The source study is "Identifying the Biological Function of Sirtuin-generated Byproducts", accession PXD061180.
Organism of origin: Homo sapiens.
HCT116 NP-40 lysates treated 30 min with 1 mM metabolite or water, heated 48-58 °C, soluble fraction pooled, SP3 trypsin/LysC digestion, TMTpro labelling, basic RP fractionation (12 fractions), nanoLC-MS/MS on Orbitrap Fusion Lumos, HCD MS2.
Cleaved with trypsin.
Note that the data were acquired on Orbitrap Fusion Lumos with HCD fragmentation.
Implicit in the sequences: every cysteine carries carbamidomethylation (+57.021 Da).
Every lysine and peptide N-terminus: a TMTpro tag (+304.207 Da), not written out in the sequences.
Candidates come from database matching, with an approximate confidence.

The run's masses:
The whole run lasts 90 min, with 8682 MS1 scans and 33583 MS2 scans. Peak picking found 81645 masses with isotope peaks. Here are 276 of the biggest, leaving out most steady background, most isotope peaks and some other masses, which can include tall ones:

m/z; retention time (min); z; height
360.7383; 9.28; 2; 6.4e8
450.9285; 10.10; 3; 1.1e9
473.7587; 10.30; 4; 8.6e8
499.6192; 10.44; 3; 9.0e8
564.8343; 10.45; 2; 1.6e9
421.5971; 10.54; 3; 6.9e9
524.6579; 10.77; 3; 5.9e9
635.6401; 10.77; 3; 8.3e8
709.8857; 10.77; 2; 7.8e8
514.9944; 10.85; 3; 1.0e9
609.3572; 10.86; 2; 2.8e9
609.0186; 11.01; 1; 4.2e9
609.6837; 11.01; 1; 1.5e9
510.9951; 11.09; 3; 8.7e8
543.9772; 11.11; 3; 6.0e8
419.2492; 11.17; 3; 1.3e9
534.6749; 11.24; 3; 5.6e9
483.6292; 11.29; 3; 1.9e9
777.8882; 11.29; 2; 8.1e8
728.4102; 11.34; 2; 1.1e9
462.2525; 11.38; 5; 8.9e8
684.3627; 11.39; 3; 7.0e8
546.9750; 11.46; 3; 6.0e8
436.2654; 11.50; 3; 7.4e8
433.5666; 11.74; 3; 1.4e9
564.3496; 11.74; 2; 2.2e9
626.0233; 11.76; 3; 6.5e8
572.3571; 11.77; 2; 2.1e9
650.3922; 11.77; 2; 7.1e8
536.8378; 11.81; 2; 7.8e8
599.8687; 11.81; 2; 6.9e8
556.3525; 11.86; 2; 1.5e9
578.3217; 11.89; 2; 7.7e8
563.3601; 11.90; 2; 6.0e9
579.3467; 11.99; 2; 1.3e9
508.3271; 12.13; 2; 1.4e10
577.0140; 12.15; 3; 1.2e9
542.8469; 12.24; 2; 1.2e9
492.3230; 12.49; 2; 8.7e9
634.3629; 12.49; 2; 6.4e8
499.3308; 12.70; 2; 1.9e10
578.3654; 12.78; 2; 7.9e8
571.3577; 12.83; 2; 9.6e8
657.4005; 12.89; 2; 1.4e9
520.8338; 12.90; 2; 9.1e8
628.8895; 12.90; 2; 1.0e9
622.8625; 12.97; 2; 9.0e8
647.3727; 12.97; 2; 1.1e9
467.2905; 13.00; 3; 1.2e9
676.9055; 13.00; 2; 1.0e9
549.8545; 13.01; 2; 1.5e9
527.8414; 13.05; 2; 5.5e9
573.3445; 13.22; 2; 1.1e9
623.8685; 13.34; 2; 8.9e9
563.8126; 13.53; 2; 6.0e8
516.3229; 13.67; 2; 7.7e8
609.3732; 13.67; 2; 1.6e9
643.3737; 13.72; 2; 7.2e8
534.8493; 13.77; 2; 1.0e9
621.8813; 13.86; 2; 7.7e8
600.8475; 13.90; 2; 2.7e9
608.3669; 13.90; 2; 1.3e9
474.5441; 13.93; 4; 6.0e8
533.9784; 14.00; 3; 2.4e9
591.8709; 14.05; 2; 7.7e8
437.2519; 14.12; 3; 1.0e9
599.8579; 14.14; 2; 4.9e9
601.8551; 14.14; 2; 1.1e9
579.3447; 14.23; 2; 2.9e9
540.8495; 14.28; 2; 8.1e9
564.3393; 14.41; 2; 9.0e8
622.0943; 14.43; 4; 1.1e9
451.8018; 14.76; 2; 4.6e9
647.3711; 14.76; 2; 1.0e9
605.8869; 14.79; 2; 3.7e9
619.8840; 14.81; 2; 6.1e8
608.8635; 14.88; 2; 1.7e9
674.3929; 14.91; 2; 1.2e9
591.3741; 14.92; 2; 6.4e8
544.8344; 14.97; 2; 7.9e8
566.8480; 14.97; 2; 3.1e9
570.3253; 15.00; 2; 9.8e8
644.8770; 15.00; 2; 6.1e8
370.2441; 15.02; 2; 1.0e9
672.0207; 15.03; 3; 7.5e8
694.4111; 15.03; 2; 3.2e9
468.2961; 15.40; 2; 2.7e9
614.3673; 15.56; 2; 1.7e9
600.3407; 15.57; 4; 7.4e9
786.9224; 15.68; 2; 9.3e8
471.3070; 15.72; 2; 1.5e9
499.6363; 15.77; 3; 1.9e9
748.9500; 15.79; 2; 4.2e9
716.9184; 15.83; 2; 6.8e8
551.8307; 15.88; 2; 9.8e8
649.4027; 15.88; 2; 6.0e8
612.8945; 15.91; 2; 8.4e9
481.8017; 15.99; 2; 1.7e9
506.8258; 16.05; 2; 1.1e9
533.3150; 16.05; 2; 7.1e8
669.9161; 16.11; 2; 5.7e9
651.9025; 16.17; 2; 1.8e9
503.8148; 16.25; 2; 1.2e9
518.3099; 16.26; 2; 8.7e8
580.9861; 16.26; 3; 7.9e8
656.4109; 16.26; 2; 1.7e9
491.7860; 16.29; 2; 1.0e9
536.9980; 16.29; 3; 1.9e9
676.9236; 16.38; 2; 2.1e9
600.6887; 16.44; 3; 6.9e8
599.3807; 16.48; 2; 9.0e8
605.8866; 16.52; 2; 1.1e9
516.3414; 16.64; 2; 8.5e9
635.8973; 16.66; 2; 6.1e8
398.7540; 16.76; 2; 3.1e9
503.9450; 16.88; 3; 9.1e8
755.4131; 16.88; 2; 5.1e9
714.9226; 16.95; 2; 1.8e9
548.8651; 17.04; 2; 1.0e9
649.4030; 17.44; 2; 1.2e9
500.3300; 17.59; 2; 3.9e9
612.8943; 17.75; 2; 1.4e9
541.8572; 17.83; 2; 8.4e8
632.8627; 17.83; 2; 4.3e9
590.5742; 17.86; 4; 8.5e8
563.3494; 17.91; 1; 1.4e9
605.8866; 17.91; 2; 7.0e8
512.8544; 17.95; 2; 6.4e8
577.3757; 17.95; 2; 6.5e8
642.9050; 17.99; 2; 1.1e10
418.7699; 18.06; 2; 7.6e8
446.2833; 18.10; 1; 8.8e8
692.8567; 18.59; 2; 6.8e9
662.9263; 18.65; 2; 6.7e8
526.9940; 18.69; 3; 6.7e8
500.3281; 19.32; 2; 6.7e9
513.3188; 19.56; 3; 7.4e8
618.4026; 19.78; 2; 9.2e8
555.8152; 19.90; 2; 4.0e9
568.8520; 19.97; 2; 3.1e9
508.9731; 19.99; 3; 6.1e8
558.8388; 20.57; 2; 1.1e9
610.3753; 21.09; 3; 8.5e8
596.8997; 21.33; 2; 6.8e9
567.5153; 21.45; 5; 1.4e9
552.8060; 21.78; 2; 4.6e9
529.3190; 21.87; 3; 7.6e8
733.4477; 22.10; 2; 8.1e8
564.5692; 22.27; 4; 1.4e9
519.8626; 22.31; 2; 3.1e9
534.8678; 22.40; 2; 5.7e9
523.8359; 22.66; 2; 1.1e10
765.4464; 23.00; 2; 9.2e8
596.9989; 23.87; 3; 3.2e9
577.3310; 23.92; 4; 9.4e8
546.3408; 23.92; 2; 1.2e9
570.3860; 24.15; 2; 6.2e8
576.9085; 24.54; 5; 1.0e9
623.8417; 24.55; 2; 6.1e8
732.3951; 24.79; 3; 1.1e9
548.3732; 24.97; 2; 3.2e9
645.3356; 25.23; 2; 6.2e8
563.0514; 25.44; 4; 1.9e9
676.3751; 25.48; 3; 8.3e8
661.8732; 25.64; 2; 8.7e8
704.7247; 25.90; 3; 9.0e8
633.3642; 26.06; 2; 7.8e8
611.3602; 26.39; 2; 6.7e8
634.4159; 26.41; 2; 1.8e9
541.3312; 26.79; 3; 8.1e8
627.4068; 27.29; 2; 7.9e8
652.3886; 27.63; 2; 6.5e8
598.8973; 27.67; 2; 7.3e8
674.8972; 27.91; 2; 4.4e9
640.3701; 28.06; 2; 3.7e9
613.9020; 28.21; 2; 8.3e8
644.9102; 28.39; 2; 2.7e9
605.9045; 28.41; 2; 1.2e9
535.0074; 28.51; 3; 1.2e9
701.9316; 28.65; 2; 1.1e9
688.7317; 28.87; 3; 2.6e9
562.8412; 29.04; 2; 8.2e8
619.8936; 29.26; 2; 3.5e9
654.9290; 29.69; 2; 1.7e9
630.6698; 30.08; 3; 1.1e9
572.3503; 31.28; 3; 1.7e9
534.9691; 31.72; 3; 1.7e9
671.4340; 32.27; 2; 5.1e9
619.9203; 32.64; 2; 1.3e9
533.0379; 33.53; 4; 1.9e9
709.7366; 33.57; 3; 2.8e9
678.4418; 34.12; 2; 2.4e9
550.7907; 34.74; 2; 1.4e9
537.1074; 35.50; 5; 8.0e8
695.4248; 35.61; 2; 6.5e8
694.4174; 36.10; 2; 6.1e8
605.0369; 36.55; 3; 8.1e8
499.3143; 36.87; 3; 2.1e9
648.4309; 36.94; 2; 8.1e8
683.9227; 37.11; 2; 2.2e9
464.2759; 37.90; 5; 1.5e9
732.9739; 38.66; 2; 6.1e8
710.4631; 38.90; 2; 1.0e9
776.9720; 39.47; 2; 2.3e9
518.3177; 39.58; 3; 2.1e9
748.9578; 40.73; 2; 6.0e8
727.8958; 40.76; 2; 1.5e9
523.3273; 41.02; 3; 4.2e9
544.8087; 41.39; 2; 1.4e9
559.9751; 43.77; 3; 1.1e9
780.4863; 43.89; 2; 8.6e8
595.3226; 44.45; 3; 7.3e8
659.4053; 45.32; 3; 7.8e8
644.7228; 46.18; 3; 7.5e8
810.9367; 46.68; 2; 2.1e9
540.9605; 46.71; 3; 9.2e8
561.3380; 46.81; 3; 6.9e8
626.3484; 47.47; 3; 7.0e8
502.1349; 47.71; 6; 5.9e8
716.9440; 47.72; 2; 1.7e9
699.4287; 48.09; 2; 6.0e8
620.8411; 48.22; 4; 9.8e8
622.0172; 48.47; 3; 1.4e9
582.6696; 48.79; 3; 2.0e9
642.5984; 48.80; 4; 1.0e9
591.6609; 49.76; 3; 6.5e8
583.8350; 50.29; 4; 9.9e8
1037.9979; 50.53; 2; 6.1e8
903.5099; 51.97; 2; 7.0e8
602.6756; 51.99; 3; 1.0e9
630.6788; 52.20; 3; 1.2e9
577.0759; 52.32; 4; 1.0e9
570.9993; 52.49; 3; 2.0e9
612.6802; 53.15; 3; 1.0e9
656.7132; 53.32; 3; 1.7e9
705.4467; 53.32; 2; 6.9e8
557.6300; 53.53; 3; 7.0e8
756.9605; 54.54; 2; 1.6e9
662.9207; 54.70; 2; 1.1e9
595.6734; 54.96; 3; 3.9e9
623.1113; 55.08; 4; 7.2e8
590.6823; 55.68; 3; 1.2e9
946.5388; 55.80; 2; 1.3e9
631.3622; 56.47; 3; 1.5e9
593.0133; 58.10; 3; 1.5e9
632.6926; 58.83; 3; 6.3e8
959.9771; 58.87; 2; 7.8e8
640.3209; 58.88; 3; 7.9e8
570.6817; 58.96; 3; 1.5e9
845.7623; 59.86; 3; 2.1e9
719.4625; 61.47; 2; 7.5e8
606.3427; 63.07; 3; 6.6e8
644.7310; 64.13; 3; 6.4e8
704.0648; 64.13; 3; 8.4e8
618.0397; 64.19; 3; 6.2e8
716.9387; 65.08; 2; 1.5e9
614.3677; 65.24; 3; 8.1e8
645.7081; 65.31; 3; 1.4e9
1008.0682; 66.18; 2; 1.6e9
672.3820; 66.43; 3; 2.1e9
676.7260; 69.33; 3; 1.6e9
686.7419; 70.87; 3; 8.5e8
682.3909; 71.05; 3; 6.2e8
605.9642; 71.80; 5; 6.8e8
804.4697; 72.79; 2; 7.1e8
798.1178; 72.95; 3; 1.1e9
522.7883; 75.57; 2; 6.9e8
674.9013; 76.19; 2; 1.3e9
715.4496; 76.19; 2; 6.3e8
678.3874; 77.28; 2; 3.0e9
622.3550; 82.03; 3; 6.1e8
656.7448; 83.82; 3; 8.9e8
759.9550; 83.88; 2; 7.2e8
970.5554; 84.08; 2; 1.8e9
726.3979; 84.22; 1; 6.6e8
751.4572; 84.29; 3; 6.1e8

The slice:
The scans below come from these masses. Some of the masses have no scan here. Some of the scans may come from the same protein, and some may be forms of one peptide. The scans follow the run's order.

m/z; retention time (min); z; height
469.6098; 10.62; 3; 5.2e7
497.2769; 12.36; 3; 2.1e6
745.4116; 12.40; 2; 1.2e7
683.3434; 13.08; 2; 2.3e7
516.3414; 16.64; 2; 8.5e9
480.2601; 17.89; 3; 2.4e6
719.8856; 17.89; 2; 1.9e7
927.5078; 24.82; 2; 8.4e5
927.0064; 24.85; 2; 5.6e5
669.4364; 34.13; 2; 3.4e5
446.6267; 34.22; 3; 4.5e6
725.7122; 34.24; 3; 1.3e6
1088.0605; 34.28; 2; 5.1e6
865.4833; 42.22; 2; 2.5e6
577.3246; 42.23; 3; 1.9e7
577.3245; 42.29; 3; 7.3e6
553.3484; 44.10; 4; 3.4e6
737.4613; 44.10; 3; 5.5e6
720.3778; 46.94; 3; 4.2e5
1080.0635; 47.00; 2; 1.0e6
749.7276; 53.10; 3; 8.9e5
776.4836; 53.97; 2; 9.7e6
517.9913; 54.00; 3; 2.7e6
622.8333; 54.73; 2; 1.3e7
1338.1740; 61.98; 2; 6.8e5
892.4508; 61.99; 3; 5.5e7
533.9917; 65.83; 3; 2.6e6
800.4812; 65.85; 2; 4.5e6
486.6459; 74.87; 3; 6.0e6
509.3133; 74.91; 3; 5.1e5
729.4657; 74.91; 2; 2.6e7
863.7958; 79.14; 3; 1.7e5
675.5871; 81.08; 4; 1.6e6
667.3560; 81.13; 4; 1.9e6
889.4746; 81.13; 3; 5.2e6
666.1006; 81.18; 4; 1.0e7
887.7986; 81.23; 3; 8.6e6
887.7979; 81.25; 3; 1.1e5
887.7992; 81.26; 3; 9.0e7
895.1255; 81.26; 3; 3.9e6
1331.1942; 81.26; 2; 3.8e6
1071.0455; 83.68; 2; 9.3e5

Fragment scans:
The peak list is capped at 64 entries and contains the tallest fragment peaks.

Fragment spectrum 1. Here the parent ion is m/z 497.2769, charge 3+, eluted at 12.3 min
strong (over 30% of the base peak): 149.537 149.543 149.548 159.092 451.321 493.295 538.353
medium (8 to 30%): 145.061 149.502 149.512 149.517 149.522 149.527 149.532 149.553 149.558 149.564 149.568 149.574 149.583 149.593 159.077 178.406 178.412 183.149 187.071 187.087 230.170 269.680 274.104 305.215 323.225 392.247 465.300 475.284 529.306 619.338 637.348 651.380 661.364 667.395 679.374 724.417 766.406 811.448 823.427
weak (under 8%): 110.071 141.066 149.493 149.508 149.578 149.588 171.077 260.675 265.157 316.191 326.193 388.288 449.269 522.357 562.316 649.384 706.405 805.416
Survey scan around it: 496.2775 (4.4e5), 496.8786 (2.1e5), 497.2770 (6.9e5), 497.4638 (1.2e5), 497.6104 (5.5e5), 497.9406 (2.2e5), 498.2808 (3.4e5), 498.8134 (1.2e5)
Explained peaks: 145.061 int(SG), 159.077 int(GE-CO), 159.092 immonium W, 187.071 int(GE), 260.675 y2-H2O++, 269.680 y2++, 274.104 int(SGE), 305.215 intact tag, 392.247 b1+, 451.321 y1+, 465.300 a2+, 475.284 b2-H2O+, 493.295 b2+, 538.353 y2+, 649.384 y3-H2O+, 651.380 a3+, 661.364 b3-H2O+, 667.395 y3+, 679.374 b3+, 706.405 y4-H2O+, 724.417 y4+, 766.406 b4+, 805.416 b5-H2O+, 811.448 y5+, 823.427 b5+
Interpretation: STWSGESK 0.99
Protein: Nucleolin (NCL, P19338)

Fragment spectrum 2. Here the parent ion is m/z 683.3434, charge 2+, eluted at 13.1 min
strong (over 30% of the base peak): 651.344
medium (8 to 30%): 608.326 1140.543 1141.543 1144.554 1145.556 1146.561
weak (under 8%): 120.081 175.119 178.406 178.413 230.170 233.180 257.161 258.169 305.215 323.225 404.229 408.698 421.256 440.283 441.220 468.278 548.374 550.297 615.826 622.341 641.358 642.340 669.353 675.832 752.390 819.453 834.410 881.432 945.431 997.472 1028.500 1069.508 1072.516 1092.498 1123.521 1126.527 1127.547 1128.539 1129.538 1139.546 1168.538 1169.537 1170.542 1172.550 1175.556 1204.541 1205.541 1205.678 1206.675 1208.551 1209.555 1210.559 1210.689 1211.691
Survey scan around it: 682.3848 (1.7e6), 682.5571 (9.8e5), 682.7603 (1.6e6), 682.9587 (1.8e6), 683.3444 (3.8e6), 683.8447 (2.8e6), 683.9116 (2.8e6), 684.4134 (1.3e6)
Explained peaks: 120.081 immonium F, 175.119 y1+, 257.161 y2-NH3+, 305.215 intact tag, 404.229 y3-NH3+, 421.256 y3+, 440.283 a1+, 468.278 b1+, 550.297 y4+, 641.358 a3+, 651.344 b3-H2O+, 669.353 b3+, 752.390 b4-CH4SO+, 834.410 y7-CH4SO+, 881.432 b5-CH4SO+, 945.431 b5+, 1028.500 b6-CH4SO+, 1092.498 b6+
Interpretation: YSNM(ox)EFVR 0.99
Protein: Uncharacterized protein KIAA0930 (KIAA0930, Q6ICG6)

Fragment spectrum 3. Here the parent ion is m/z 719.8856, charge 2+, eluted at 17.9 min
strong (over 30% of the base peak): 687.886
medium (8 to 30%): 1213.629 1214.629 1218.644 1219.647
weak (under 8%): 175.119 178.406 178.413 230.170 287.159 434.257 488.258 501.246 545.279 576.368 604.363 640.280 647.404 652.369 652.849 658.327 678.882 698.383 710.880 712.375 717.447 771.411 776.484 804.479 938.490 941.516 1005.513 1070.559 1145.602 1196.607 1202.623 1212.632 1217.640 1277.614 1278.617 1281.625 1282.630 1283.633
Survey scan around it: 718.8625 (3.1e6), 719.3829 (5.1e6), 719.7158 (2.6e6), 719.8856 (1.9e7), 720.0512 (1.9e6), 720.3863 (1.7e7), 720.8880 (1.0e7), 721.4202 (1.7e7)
Explained peaks: 175.119 y1+, 434.257 b1+, 488.258 y5+, 576.368 a3+, 604.363 b3+, 658.327 y7-CH4SO+, 687.886 parent-CH4SO++, 710.880 parent-H2O++, 717.447 b4+, 771.411 y8-CH4SO+, 776.484 a5+, 804.479 b5+, 941.516 y10-CH4SO+, 1005.513 y10+
Interpretation: EGLLSM(ox)ANAGR 0.90
Protein: Peptidyl-prolyl cis-trans isomerase D (PPID, Q08752)

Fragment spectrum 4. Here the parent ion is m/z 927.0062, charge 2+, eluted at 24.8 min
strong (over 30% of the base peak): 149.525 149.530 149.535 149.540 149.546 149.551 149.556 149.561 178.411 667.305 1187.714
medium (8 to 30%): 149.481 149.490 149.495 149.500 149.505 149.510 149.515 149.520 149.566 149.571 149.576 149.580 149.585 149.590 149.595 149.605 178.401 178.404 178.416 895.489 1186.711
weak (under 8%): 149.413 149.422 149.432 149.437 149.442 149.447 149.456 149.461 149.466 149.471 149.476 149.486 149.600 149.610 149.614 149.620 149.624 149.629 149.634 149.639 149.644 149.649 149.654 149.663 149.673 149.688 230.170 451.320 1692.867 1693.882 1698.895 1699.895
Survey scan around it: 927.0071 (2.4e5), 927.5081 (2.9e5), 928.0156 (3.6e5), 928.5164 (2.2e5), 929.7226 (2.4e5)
Explained peaks: 451.320 y1+, 667.305 b3+, 1186.711 y9+
Interpretation: SCDPPGVTGLNK 0.60
Protein: SAM and SH3 domain-containing protein 1 (SASH1, O94885), if the peptide is right

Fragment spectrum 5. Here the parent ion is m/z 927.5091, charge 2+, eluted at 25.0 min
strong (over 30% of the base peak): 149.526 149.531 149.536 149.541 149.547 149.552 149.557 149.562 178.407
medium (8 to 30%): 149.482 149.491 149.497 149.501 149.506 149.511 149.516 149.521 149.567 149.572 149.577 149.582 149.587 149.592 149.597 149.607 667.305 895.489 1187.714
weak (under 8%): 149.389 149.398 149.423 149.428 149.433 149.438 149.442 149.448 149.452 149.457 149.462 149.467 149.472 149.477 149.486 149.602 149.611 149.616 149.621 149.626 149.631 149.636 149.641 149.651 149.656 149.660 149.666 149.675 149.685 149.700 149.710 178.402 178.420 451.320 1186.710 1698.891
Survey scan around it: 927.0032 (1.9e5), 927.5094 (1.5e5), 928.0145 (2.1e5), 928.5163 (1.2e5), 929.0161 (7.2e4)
Explained peaks: -
Interpretation: unassigned

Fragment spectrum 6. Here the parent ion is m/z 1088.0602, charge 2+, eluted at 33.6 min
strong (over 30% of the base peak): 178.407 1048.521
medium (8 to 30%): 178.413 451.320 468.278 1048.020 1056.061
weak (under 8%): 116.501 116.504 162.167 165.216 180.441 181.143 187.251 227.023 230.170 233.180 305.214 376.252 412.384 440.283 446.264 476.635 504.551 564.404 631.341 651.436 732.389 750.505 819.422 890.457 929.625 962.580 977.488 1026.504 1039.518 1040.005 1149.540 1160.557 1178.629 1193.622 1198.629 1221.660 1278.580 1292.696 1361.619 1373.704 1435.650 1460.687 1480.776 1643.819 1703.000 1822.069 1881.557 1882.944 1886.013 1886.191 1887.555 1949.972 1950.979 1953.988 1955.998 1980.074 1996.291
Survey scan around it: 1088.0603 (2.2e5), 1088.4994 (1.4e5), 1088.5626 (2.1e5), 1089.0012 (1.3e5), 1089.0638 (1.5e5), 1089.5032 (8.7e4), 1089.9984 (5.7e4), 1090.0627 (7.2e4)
Explained peaks: 305.214 intact tag, 440.283 a1+, 451.320 y1+, 468.278 b1+, 564.404 y2+, 631.341 b2+, 651.436 y3+, 732.389 b3+, 750.505 y4+, 819.422 b4+, 890.457 b5+, 962.580 y6-CH4SO+, 977.488 b6+, 1056.061 parent-CH4SO++, 1149.540 b8+, 1198.629 y8+, 1221.660 y9-CH4SO+, 1278.580 b9+, 1292.696 y10-CH4SO+, 1361.619 b10-CH4SO+, 1460.687 b11-CH4SO+, 1480.776 y12-CH4SO+
Interpretation: YYTSASGDEM(ox)VSLK 0.90
Protein: Heat shock protein HSP 90-alpha (HSP90AA1, P07900)

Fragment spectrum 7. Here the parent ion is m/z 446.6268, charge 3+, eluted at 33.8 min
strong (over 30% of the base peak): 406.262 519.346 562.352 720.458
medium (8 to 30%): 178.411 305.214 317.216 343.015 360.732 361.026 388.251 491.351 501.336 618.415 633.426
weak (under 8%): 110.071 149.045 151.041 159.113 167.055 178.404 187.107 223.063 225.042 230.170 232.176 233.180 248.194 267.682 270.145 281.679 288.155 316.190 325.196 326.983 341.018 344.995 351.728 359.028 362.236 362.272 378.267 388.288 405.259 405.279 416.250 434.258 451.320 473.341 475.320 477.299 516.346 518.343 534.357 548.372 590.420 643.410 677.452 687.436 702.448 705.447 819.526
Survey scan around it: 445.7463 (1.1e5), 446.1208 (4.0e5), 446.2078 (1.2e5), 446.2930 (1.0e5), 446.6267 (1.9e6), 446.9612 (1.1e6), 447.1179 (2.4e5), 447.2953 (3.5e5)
Explained peaks: 159.113 int(VS-CO), 187.107 int(VS), 267.682 y2++, 270.145 int(SVT(-h2o)), 305.214 intact tag, 317.216 y3++, 351.728 y4-H2O++, 360.732 y4++, 378.267 a1+, 406.262 b1+, 451.320 y1+, 491.351 a2+, 501.336 b2-H2O+, 516.346 y2-H2O+, 519.346 b2+, 534.357 y2+, 590.420 a3+, 618.415 b3+, 633.426 y3+, 677.452 a4+, 687.436 b4-H2O+, 702.448 y4-H2O+, 705.447 b4+, 720.458 y4+, 819.526 y5+
Interpretation: TLVSVT(-h2o)K 0.90
Protein: Heat shock protein HSP 90-alpha (HSP90AA1, P07900) (or a close relative)

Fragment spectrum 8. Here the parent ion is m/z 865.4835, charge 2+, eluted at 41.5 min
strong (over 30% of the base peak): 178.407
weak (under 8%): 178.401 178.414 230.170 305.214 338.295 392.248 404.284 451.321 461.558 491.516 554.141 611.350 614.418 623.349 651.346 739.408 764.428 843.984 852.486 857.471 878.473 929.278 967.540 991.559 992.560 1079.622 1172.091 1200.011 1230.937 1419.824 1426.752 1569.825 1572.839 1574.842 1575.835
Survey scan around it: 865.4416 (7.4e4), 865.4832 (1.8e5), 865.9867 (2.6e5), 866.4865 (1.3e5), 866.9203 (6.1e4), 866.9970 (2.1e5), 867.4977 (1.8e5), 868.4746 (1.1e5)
Explained peaks: 305.214 intact tag, 392.248 b1+, 451.321 y1+, 611.350 y2+, 623.349 a3+, 651.346 b3+, 739.408 y4+, 764.428 b4+, 852.486 y5+, 878.473 b5+, 991.559 b6+, 1079.622 y7+
Interpretation: SCVLNIGACK 0.90
Protein: Peptidyl-prolyl cis-trans isomerase D (PPID, Q08752)

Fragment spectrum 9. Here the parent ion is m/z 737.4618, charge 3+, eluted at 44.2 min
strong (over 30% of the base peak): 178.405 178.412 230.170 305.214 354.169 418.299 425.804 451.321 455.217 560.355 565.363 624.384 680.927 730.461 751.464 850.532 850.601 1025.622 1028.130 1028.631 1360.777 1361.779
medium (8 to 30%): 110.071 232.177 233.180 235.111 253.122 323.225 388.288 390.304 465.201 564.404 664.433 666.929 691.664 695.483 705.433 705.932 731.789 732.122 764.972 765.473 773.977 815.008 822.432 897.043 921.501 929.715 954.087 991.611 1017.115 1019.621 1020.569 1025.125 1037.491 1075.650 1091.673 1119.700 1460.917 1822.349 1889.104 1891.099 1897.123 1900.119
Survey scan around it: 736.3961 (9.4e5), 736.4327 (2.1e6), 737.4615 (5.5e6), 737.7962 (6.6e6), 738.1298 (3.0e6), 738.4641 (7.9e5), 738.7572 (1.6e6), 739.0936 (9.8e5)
Explained peaks: 305.214 intact tag, 390.304 a1+, 418.299 b1+, 425.804 b2++, 451.321 y1+, 560.355 b5++, 565.363 y2+, 624.384 b6++, 664.433 y3+, 680.927 b7++, 730.461 b8++, 731.789 parent-NH3+++, 751.464 y4+, 764.972 b9-H2O++, 765.473 b9-H2O++ M+1, 773.977 b9++, 850.532 y5+, 850.601 b2+, 897.043 y11++, 1091.673 y7+, 1119.700 b5+, 1360.777 y10+, 1361.779 y10+ M+1
Interpretation: LKPGDQLVSVNK 0.99
Protein: Syntaxin-binding protein 4 (STXBP4, Q6ZWJ1)

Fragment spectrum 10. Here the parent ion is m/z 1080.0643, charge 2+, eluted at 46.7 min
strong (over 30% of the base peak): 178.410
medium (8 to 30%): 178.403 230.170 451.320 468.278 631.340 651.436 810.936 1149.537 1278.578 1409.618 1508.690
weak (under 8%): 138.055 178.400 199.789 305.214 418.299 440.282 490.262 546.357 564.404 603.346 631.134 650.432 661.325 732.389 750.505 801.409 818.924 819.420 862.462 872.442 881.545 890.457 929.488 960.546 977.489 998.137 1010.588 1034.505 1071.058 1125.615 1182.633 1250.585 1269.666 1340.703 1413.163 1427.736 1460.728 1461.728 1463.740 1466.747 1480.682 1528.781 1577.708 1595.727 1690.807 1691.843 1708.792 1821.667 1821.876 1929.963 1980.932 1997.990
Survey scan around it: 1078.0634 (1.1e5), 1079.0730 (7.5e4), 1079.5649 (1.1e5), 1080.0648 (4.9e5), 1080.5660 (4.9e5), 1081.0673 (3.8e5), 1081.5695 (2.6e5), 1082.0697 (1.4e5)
Compared with scan 6, the neutral mass is about 15.99 Da lighter. Recurring here: that scan's b5+, b6+, b8+, b9+, y1+, y2+, y3+ and y4+. Shifted by that mass: that scan's y8+ to 1182.633.
Explained peaks: 305.214 intact tag, 440.282 a1+, 451.320 y1+, 468.278 b1+, 564.404 y2+, 603.346 a2+, 631.340 b2+, 651.436 y3+, 732.389 b3+, 750.505 y4+, 801.409 b4-H2O+, 819.420 b4+, 862.462 a5+, 872.442 b5-H2O+, 881.545 y5+, 890.457 b5+, 977.489 b6+, 1010.588 y6+, 1034.505 b7+, 1071.058 parent-H2O++, 1125.615 y7+, 1149.537 b8+, 1182.633 y8+, 1250.585 a9+, 1269.666 y9+, 1278.578 b9+, 1340.703 y10+, 1409.618 b10+, 1427.736 y11+, 1508.690 b11+, 1528.781 y12+, 1577.708 b12-H2O+, 1595.727 b12+, 1690.807 b13-H2O+, 1691.843 y13+, 1708.792 b13+
Interpretation: YYTSASGDEMVSLK 0.99
Protein: Heat shock protein HSP 90-alpha (HSP90AA1, P07900)

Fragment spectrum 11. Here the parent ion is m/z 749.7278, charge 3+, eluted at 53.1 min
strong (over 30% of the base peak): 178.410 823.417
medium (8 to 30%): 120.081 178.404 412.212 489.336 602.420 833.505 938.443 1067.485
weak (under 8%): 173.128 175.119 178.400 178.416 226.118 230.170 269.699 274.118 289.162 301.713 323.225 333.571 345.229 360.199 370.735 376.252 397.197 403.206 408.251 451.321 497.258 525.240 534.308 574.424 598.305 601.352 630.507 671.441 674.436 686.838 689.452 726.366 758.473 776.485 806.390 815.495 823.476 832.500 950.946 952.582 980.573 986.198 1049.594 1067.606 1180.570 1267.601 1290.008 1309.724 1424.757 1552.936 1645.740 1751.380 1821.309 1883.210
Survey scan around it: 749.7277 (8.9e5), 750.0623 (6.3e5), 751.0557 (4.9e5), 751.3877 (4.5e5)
Explained peaks: 120.081 immonium F, 175.119 y1+, 226.118 int(PQ), 289.162 y2+, 360.199 y3+, 376.252 b1+, 403.206 y7-H2O++, 412.212 y7++, 489.336 b2+, 497.258 y4+, 525.240 y9-H2O++, 574.424 a3+, 598.305 y5+, 602.420 b3+, 671.441 b4-H2O+, 689.452 b4+, 726.366 y6+, 758.473 b5-H2O+, 776.485 b5+, 806.390 y7-NH3+, 815.495 b6-H2O+, 823.417 y7+, 833.505 b6+, 938.443 y8+, 952.582 a7+, 980.573 b7+, 1049.594 b8-H2O+, 1067.485 y9+, 1067.606 b8+, 1180.570 y10+, 1267.601 y11+, 1309.724 b10+, 1424.757 b11+
Interpretation: ALLSSGFSLEDPQTHANR 0.99
Protein: Heat shock protein HSP 90-alpha (HSP90AA1, P07900)

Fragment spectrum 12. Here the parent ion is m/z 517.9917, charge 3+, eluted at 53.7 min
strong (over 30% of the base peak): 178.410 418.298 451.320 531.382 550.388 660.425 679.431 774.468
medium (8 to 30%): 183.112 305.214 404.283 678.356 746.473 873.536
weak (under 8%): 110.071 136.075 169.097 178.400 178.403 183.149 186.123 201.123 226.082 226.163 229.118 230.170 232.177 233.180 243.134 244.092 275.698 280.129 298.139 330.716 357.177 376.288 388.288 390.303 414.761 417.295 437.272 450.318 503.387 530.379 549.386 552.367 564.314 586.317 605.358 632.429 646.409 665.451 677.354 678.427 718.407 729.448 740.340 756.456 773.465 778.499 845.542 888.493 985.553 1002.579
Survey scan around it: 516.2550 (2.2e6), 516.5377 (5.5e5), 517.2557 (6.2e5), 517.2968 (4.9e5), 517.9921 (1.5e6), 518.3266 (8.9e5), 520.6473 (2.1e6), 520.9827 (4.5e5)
Explained peaks: 201.123 int(VE-CO), 226.082 int(EN-H2O), 226.163 y1++, 229.118 int(VE), 243.134 int(LE), 244.092 int(EN), 275.698 y2++, 305.214 intact tag, 357.177 int(LEN), 390.303 a1+, 418.298 b1+, 451.320 y1+, 503.387 a2+, 531.382 b2+, 550.388 y2+, 632.429 a3+, 660.425 b3+, 679.431 y3+, 746.473 a4+, 756.456 b4-H2O+, 774.468 b4+, 778.499 y4+, 845.542 a5+, 873.536 b5+, 985.553 b6-NH3+, 1002.579 b6+
Interpretation: ILENVEVK 0.99
Protein: Peptidyl-prolyl cis-trans isomerase D (PPID, Q08752)

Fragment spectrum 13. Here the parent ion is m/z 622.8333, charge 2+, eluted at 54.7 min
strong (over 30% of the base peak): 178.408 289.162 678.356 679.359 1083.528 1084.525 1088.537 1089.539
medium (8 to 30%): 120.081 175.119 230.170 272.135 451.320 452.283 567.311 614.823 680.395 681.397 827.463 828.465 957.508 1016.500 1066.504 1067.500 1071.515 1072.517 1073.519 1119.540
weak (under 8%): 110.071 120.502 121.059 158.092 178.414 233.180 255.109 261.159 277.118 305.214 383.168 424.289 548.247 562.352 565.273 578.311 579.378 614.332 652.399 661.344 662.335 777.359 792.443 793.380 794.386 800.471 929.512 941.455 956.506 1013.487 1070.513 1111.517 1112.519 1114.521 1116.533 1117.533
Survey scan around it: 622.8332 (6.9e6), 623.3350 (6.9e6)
Explained peaks: 120.081 immonium F, 158.092 y1-NH3+, 175.119 y1+, 272.135 y2-NH3+, 289.162 y2+, 305.214 intact tag, 424.289 a1+, 452.283 b1+, 548.247 y4-NH3+, 565.273 y4+, 567.311 b2+, 652.399 a3+, 678.356 y5+, 680.395 b3+, 793.380 y6+, 827.463 b4+, 956.506 b5+
Interpretation: FDLFENR 0.99
Protein: Heat shock protein HSP 90-alpha (HSP90AA1, P07900)

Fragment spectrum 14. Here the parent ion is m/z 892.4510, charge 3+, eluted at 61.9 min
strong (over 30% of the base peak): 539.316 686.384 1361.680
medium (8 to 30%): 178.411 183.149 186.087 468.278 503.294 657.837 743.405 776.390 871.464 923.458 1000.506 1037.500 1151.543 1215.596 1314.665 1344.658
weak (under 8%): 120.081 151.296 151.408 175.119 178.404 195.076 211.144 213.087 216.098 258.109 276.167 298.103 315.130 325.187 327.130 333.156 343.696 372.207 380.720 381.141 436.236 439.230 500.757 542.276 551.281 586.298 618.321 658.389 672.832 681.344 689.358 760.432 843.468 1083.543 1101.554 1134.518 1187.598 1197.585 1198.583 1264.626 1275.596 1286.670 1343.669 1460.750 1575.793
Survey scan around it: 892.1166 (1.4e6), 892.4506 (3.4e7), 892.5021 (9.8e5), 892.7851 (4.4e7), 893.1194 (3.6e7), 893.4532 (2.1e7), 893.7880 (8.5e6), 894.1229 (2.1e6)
Explained peaks: 120.081 immonium F, 175.119 y1+, 183.149 int(PL-CO), 186.087 int(GQ), 211.144 int(PL), 216.098 int(TN), 258.109 int(QE), 276.167 y2+, 315.130 int(GQE), 325.187 int(PLN), 333.156 int(FGQ), 439.230 int(PLNN), 468.278 b1+, 503.294 y4+, 539.316 b2+, 586.298 int(PLNNF), 618.321 y5+, 658.389 a3+, 672.832 y12-NH3++, 681.344 y12++, 686.384 b3+, 689.358 y6+, 743.405 b4+, 776.390 y7+, 843.468 a5+, 871.464 b5+, 923.458 y8+, 1000.506 b6+, 1037.500 y9+, 1083.543 b7-H2O+, 1101.554 b7+, 1134.518 y10-NH3+, 1151.543 y10+, 1187.598 a8+, 1197.585 b8-H2O+, 1198.583 b8-H2O+ M+1, 1215.596 b8+, 1264.626 y11+, 1286.670 a9+, 1314.665 b9+, 1343.669 y12-H2O+, 1344.658 y12-NH3+, 1361.680 y12+, 1460.750 y13+
Interpretation: YAFGQETNVPLNNFSADQVTR 0.99
Protein: NADH dehydrogenase [ubiquinone] 1 alpha subcomplex subunit 2 (NDUFA2, O43678)

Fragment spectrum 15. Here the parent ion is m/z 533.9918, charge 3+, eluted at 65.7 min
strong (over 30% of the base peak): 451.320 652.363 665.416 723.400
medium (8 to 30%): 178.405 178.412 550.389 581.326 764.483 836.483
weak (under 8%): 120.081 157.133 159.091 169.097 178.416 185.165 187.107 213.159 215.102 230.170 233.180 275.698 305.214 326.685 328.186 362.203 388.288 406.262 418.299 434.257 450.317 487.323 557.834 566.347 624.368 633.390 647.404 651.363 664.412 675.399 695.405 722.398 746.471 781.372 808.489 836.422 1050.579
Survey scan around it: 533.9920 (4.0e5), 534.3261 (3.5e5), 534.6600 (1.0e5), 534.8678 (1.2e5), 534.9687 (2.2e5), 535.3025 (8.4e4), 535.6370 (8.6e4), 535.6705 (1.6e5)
Explained peaks: 120.081 immonium F, 185.165 int(IV-CO), 187.107 int(VD-CO), 213.159 int(IV), 215.102 int(VD), 275.698 y2++, 305.214 intact tag, 328.186 int(IVD), 406.262 a1+, 434.257 b1+, 451.320 y1+, 550.389 y2+, 581.326 b2+, 624.368 a3+, 647.404 y3-H2O+, 652.363 b3+, 665.416 y3+, 695.405 a4+, 723.400 b4+, 746.471 y4-H2O+, 764.483 y4+, 808.489 a5+, 836.483 b5+, 1050.579 b7+
Interpretation: EFAAIVDVK 0.99
Protein: Thioredoxin domain-containing protein 11 (TXNDC11, Q6PKC3)

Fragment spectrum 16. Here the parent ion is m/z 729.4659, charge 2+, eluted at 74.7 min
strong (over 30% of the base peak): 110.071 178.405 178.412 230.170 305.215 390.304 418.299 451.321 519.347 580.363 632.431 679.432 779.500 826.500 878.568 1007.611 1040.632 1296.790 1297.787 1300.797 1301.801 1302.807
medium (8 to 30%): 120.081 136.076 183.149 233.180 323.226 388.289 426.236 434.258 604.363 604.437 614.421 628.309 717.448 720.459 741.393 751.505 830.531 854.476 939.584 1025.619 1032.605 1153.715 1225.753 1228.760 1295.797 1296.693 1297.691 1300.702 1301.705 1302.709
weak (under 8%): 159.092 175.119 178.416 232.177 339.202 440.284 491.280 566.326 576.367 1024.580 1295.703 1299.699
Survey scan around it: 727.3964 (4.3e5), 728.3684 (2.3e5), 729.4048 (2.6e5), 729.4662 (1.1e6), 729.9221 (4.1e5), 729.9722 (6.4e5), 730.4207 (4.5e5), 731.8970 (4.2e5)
Explained peaks: 120.081 immonium F, 305.215 intact tag, 390.304 a1+, 418.299 b1+, 451.321 y1+, 519.347 b2+, 580.363 y2+, 604.437 a3+, 614.421 b3-H2O+, 632.431 b3+, 679.432 y3+, 720.459 parent-H2O++, 751.505 a4+, 779.500 b4+, 826.500 y4+, 878.568 b5+, 939.584 y5+, 1007.611 b6+, 1040.632 y6+
Interpretation: ITLFVEK 0.99
Protein: Heat shock protein HSP 90-alpha (HSP90AA1, P07900) (or a close relative)

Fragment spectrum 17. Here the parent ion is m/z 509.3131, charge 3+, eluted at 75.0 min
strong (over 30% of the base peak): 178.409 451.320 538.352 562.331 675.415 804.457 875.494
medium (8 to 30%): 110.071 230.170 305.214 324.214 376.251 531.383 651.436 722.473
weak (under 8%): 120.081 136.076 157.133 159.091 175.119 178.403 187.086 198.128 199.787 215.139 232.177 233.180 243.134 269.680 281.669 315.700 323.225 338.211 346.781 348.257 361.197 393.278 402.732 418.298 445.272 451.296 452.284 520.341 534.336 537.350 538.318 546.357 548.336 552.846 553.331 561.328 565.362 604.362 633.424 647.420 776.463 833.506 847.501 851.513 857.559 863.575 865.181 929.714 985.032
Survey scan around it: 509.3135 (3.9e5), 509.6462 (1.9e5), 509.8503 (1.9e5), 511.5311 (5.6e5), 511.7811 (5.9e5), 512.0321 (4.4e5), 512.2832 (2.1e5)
Explained peaks: 159.091 immonium W, 215.139 int(LE-CO), 243.134 int(LE), 269.680 y2++, 305.214 intact tag, 348.257 a1+, 376.251 b1+, 451.320 y1+, 520.341 y2-H2O+, 534.336 a2+, 538.352 y2+, 562.331 b2+, 633.424 y3-H2O+, 647.420 a3+, 651.436 y3+, 675.415 b3+, 722.473 y4+, 776.463 a4+, 804.457 b4+, 833.506 y5-H2O+, 847.501 a5+, 851.513 y5+, 875.494 b5+
Interpretation: AWLEALSK 0.99
Protein: Solute carrier family 12 member 2 (SLC12A2, P55011)

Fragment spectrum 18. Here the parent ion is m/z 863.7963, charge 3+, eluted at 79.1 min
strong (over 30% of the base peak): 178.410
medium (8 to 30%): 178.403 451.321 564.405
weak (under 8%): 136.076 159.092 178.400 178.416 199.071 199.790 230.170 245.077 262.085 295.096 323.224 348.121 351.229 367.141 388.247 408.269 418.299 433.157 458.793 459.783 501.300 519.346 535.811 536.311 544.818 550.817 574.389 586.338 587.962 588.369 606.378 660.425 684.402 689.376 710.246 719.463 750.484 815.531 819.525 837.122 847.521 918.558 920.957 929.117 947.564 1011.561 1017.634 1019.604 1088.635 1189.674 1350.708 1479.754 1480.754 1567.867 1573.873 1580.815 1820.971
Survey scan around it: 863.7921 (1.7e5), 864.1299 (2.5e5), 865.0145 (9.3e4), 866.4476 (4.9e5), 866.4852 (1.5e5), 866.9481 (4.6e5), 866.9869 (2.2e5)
Explained peaks: 159.092 immonium W, 433.157 int(TSED), 451.321 y1+, 519.346 b2+, 564.405 y2+, 588.369 b3-H2O+, 606.378 b3+, 719.463 b4+, 750.484 y3+, 819.525 a5+, 847.521 b5+, 918.558 b6+, 947.564 y5-CH4SO+, 1011.561 y5+, 1019.604 b7+, 1088.635 b8-H2O+, 1350.708 b10+, 1479.754 b11+, 1480.754 b11+ M+1
Interpretation: TLSLQATSEDEVNM(ox)WIK 0.99
Protein: 1-phosphatidylinositol 4,5-bisphosphate phosphodiesterase gamma-1 (PLCG1, P19174)

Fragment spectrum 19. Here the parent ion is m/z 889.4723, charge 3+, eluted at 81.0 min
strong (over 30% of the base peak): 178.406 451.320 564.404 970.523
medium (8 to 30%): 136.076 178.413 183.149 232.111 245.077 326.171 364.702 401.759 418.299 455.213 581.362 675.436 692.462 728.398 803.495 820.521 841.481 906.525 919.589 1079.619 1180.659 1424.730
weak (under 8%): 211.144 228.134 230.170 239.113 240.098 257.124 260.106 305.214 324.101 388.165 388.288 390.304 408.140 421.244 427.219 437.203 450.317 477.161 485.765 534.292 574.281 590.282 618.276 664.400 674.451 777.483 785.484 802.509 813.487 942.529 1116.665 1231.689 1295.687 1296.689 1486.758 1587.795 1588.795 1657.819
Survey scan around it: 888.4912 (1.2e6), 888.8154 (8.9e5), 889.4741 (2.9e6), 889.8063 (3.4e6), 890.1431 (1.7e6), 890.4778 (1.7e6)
Explained peaks: 136.076 immonium Y, 183.149 int(PI-CO), 211.144 int(PI), 228.134 int(VQ), 232.111 int(CV-CO), 245.077 int(DE), 257.124 int(QQ), 260.106 int(CV), 305.214 intact tag, 324.101 int(YC), 326.171 int(PID), 388.165 int(CVQ), 390.304 a1+, 408.140 int(DEY), 418.299 b1+, 451.320 y1+, 455.213 int(EPID), 564.404 y2+, 581.362 b2+, 618.276 int(PIDEY), 664.400 b3-CH4SO+, 674.451 y3-H2O+, 675.436 y3-NH3+, 692.462 y3+, 728.398 b3+, 777.483 b4-CH4SO+, 802.509 y4-H2O+, 803.495 y4-NH3+, 813.487 a4+, 820.521 y4+, 841.481 b4+, 906.525 b5-CH4SO+, 919.589 y5+, 942.529 a5+, 970.523 b5+, 1079.619 y6+, 1116.665 b7-CH4SO+, 1180.659 b7+, 1231.689 b8-CH4SO+, 1295.687 b8+, 1296.689 b8+ M+1, 1424.730 b9+, 1486.758 y9+, 1587.795 b10+, 1588.795 b10+ M+1
Interpretation: IYM(ox)IEPIDEYCVQQLK 0.99
Protein: Heat shock protein HSP 90-alpha (HSP90AA1, P07900)

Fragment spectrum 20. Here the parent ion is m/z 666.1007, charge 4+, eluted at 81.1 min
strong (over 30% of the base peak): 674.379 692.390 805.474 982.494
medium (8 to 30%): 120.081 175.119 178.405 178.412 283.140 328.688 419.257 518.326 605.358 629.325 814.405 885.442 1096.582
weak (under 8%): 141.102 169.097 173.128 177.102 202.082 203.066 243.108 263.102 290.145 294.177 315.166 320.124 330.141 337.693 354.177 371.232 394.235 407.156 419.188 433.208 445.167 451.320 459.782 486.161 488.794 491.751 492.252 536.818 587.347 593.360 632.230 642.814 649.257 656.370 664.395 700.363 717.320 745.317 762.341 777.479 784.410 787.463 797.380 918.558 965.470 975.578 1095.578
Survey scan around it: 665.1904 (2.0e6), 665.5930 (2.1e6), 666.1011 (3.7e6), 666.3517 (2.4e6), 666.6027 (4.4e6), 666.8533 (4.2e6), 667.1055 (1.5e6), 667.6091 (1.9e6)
Explained peaks: 120.081 immonium F, 141.102 int(PA-CO), 169.097 int(PA), 175.119 y1+, 202.082 int(SN), 203.066 int(DS), 243.108 int(NQ), 263.102 int(FD), 283.140 int(PAN), 290.145 y2+, 315.166 y5++, 320.124 int(GFD), 330.141 int(SNQ), 354.177 int(PANA), 407.156 int(GFDS), 419.188 y3+, 419.257 b1+, 433.208 int(LGFD), 445.167 int(DSNQ), 491.751 y9++, 492.252 y9++ M+1, 518.326 b2+, 587.347 b3-H2O+, 605.358 b3+, 629.325 y5+, 664.395 a4+, 674.379 b4-H2O+, 692.390 b4+, 700.363 y6+, 777.479 a5+, 787.463 b5-H2O+, 797.380 y7-NH3+, 805.474 b5+, 814.405 y7+, 885.442 y8+, 918.558 b6+, 965.470 y9-NH3+, 975.578 b7+, 982.494 y9+, 1095.578 y10+, 1096.582 y10+ M+1
Interpretation: NVSSILGFDSNQLPANAPIEDR 0.99
Protein: [Pyruvate dehydrogenase [acetyl-transferring]]-phosphatase 1, mitochondrial (PDP1, Q9P0J1)

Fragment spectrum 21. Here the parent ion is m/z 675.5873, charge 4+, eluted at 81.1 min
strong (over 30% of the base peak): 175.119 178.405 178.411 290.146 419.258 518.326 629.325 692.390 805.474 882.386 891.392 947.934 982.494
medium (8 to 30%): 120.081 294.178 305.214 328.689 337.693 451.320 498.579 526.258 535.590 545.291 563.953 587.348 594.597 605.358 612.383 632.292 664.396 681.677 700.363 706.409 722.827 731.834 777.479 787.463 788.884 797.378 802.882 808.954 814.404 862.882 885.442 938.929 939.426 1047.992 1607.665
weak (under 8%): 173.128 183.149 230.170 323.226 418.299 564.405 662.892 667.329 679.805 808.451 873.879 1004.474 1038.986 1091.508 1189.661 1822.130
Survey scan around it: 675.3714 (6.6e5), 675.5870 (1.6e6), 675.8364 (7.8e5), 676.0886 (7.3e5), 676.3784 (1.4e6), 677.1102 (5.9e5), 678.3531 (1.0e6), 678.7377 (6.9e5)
Relative to scan 20, this peptide measures about 37.95 Da heavier. Recurring here: scan 20's b5+, y1+, y2+, y5+, y6+, y7+, y8+ and y9+.
Explained peaks: 120.081 immonium F, 175.119 y1+, 290.146 y2+, 305.214 intact tag, 419.258 b1+, 518.326 b2+, 587.348 b3-H2O+, 605.358 b3+, 629.325 y5+, 664.396 a4+, 692.390 b4+, 700.363 y6+, 777.479 a5+, 787.463 b5-H2O+, 797.378 y7-NH3+, 805.474 b5+, 814.404 y7+, 862.882 y15++, 882.386 y16-H2O++, 885.442 y8+, 891.392 y16++, 938.929 y17-H2O++, 939.426 y17-NH3++, 947.934 y17++, 982.494 y9+, 1004.474 y18++, 1038.986 y19-H2O++, 1047.992 y19++, 1091.508 y20++
Interpretation: NVSSILGFDSNQLPANAPIEDR + a calcium ion in place of two protons (+37.947 Da) (site open) 0.90
Protein: [Pyruvate dehydrogenase [acetyl-transferring]]-phosphatase 1, mitochondrial (PDP1, Q9P0J1)

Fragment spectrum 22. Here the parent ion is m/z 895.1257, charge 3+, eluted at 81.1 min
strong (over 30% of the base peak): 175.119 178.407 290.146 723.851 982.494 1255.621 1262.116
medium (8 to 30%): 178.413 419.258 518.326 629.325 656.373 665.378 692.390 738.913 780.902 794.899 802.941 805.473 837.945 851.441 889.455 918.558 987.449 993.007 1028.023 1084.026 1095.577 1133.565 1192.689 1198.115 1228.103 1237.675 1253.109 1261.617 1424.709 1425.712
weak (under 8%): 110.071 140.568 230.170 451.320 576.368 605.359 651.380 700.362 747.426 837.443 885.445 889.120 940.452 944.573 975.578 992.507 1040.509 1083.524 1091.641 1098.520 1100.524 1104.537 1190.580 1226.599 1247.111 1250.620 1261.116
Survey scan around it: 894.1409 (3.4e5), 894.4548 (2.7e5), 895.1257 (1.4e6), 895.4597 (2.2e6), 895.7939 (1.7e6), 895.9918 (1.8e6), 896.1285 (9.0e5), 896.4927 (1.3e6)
Relative to scan 20, the neutral mass is about 21.98 Da heavier. The peaks in common include that scan's b7+, y1+, y2+, y5+, y6+, y8+, y9+ and y10+.
Explained peaks: 175.119 y1+, 290.146 y2+, 419.258 b1+, 518.326 b2+, 605.359 b3+, 629.325 y5+, 692.390 b4+, 700.362 y6+, 805.473 b5+, 885.445 y8+, 889.120 parent-H2O+++, 889.455 parent-NH3+++, 918.558 b6+, 975.578 b7+, 982.494 y9+, 1083.524 y20++, 1084.026 y20++ M+1, 1095.577 y10+, 1424.709 y13+, 1425.712 y13+ M+1
Interpretation: NVSSILGFDSNQLPANAPIEDR and a sodium ion in place of a proton (+21.982 Da), position not fixed by the fragments 0.90
Protein: [Pyruvate dehydrogenase [acetyl-transferring]]-phosphatase 1, mitochondrial (PDP1, Q9P0J1)

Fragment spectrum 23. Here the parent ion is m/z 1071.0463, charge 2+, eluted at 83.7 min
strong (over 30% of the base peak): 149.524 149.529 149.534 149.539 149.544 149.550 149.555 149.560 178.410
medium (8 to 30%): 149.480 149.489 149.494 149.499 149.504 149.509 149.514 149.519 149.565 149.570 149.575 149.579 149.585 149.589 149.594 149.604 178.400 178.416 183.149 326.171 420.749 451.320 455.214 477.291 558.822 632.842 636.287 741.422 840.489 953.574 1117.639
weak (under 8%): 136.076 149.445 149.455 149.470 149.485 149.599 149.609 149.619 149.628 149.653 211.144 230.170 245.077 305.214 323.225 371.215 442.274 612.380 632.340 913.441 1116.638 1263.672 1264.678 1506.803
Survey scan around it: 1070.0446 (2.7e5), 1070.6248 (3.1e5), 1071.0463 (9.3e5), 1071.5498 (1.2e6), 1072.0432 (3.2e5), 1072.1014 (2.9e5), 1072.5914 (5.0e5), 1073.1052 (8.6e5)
Explained peaks: 136.076 immonium Y, 305.214 intact tag, 442.274 b1+, 558.822 b7++, 612.380 b3+, 632.340 b8++, 632.842 b8++ M+1, 636.287 y5+, 741.422 b4+, 840.489 b5+, 953.574 b6+, 1116.638 b7+, 1117.639 b7+ M+1, 1263.672 b8+, 1264.678 b8+ M+1
Interpretation: HGLEVIYM(ox)IEPIDEY 0.80
Protein: Heat shock protein HSP 90-alpha (HSP90AA1, P07900), if the peptide is right

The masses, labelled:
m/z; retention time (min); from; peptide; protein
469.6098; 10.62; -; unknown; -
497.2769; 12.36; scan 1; STWSGESK; NCL
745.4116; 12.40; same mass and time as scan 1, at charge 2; STWSGESK; NCL
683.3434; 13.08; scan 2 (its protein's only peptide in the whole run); YSNM(ox)EFVR; KIAA0930 (rests on one peptide)
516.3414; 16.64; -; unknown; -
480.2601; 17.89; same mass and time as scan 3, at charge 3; EGLLSM(ox)ANAGR; PPID
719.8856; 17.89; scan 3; EGLLSM(ox)ANAGR; PPID
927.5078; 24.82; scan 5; unknown; -
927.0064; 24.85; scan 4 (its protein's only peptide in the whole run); SCDPPGVTGLNK (uncertain); SASH1, if the peptide is right (rests on one peptide)
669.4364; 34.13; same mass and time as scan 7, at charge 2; TLVSVT(-h2o)K; HSP90AA1 (or a close relative)
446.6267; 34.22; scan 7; TLVSVT(-h2o)K; HSP90AA1 (or a close relative)
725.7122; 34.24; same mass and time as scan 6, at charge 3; YYTSASGDEM(ox)VSLK; HSP90AA1
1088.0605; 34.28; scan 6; YYTSASGDEM(ox)VSLK; HSP90AA1
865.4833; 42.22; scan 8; SCVLNIGACK; PPID
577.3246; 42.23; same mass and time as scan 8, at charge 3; SCVLNIGACK; PPID
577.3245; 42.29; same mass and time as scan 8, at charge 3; SCVLNIGACK; PPID
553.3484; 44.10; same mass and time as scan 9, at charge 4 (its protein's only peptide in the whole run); LKPGDQLVSVNK; STXBP4 (rests on one peptide)
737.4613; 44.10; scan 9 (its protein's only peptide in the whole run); LKPGDQLVSVNK; STXBP4 (rests on one peptide)
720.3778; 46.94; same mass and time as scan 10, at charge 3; YYTSASGDEMVSLK; HSP90AA1
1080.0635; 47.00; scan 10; YYTSASGDEMVSLK; HSP90AA1
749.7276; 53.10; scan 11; ALLSSGFSLEDPQTHANR; HSP90AA1
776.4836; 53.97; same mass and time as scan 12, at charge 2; ILENVEVK; PPID
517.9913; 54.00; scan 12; ILENVEVK; PPID
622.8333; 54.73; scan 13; FDLFENR; HSP90AA1
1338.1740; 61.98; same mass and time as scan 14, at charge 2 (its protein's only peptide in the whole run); YAFGQETNVPLNNFSADQVTR; NDUFA2 (rests on one peptide)
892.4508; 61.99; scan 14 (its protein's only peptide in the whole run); YAFGQETNVPLNNFSADQVTR; NDUFA2 (rests on one peptide)
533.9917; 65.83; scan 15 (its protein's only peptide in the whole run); EFAAIVDVK; TXNDC11 (rests on one peptide)
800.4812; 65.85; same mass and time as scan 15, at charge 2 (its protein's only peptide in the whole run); EFAAIVDVK; TXNDC11 (rests on one peptide)
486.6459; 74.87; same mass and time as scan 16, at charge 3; ITLFVEK; HSP90AA1 (or a close relative)
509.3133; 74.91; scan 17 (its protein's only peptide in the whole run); AWLEALSK; SLC12A2 (rests on one peptide)
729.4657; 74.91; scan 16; ITLFVEK; HSP90AA1 (or a close relative)
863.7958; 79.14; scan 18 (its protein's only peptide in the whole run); TLSLQATSEDEVNM(ox)WIK; PLCG1 (rests on one peptide)
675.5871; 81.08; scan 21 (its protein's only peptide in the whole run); NVSSILGFDSNQLPANAPIEDR with a calcium ion in place of two protons (+37.947 Da); the site is not settled; PDP1 (rests on one peptide)
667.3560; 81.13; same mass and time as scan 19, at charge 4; IYM(ox)IEPIDEYCVQQLK; HSP90AA1
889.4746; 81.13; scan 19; IYM(ox)IEPIDEYCVQQLK; HSP90AA1
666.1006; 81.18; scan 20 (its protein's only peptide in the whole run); NVSSILGFDSNQLPANAPIEDR; PDP1 (rests on one peptide)
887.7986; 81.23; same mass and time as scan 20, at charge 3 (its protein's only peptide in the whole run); NVSSILGFDSNQLPANAPIEDR; PDP1 (rests on one peptide)
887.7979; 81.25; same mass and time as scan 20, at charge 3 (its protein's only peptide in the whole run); NVSSILGFDSNQLPANAPIEDR; PDP1 (rests on one peptide)
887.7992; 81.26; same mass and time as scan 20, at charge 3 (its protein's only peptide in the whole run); NVSSILGFDSNQLPANAPIEDR; PDP1 (rests on one peptide)
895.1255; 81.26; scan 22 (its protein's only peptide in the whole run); NVSSILGFDSNQLPANAPIEDR with a sodium ion in place of a proton (+21.982 Da); the site is not settled; PDP1 (rests on one peptide)
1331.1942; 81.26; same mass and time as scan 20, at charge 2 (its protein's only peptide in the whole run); NVSSILGFDSNQLPANAPIEDR; PDP1 (rests on one peptide)
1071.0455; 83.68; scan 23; HGLEVIYM(ox)IEPIDEY (uncertain); HSP90AA1, if the peptide is right

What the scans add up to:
- Scans 3, 8 and 12: 3 peptides of Peptidyl-prolyl cis-trans isomerase D (PPID, Q08752). These scans cover residues 115-125, 161-168 and 274-283 of its 370 residues.
- Scans 6, 7, 10, 11, 13, 16 and 19: 6 peptides of Heat shock protein HSP 90-alpha (HSP90AA1, P07900). These scans cover residues 218-224, 349-355, 465-478, 519-534, 540-546 and 670-687 of its 732 residues. 2 of the peptides could also come from a close relative. Scan 23 may belong here too.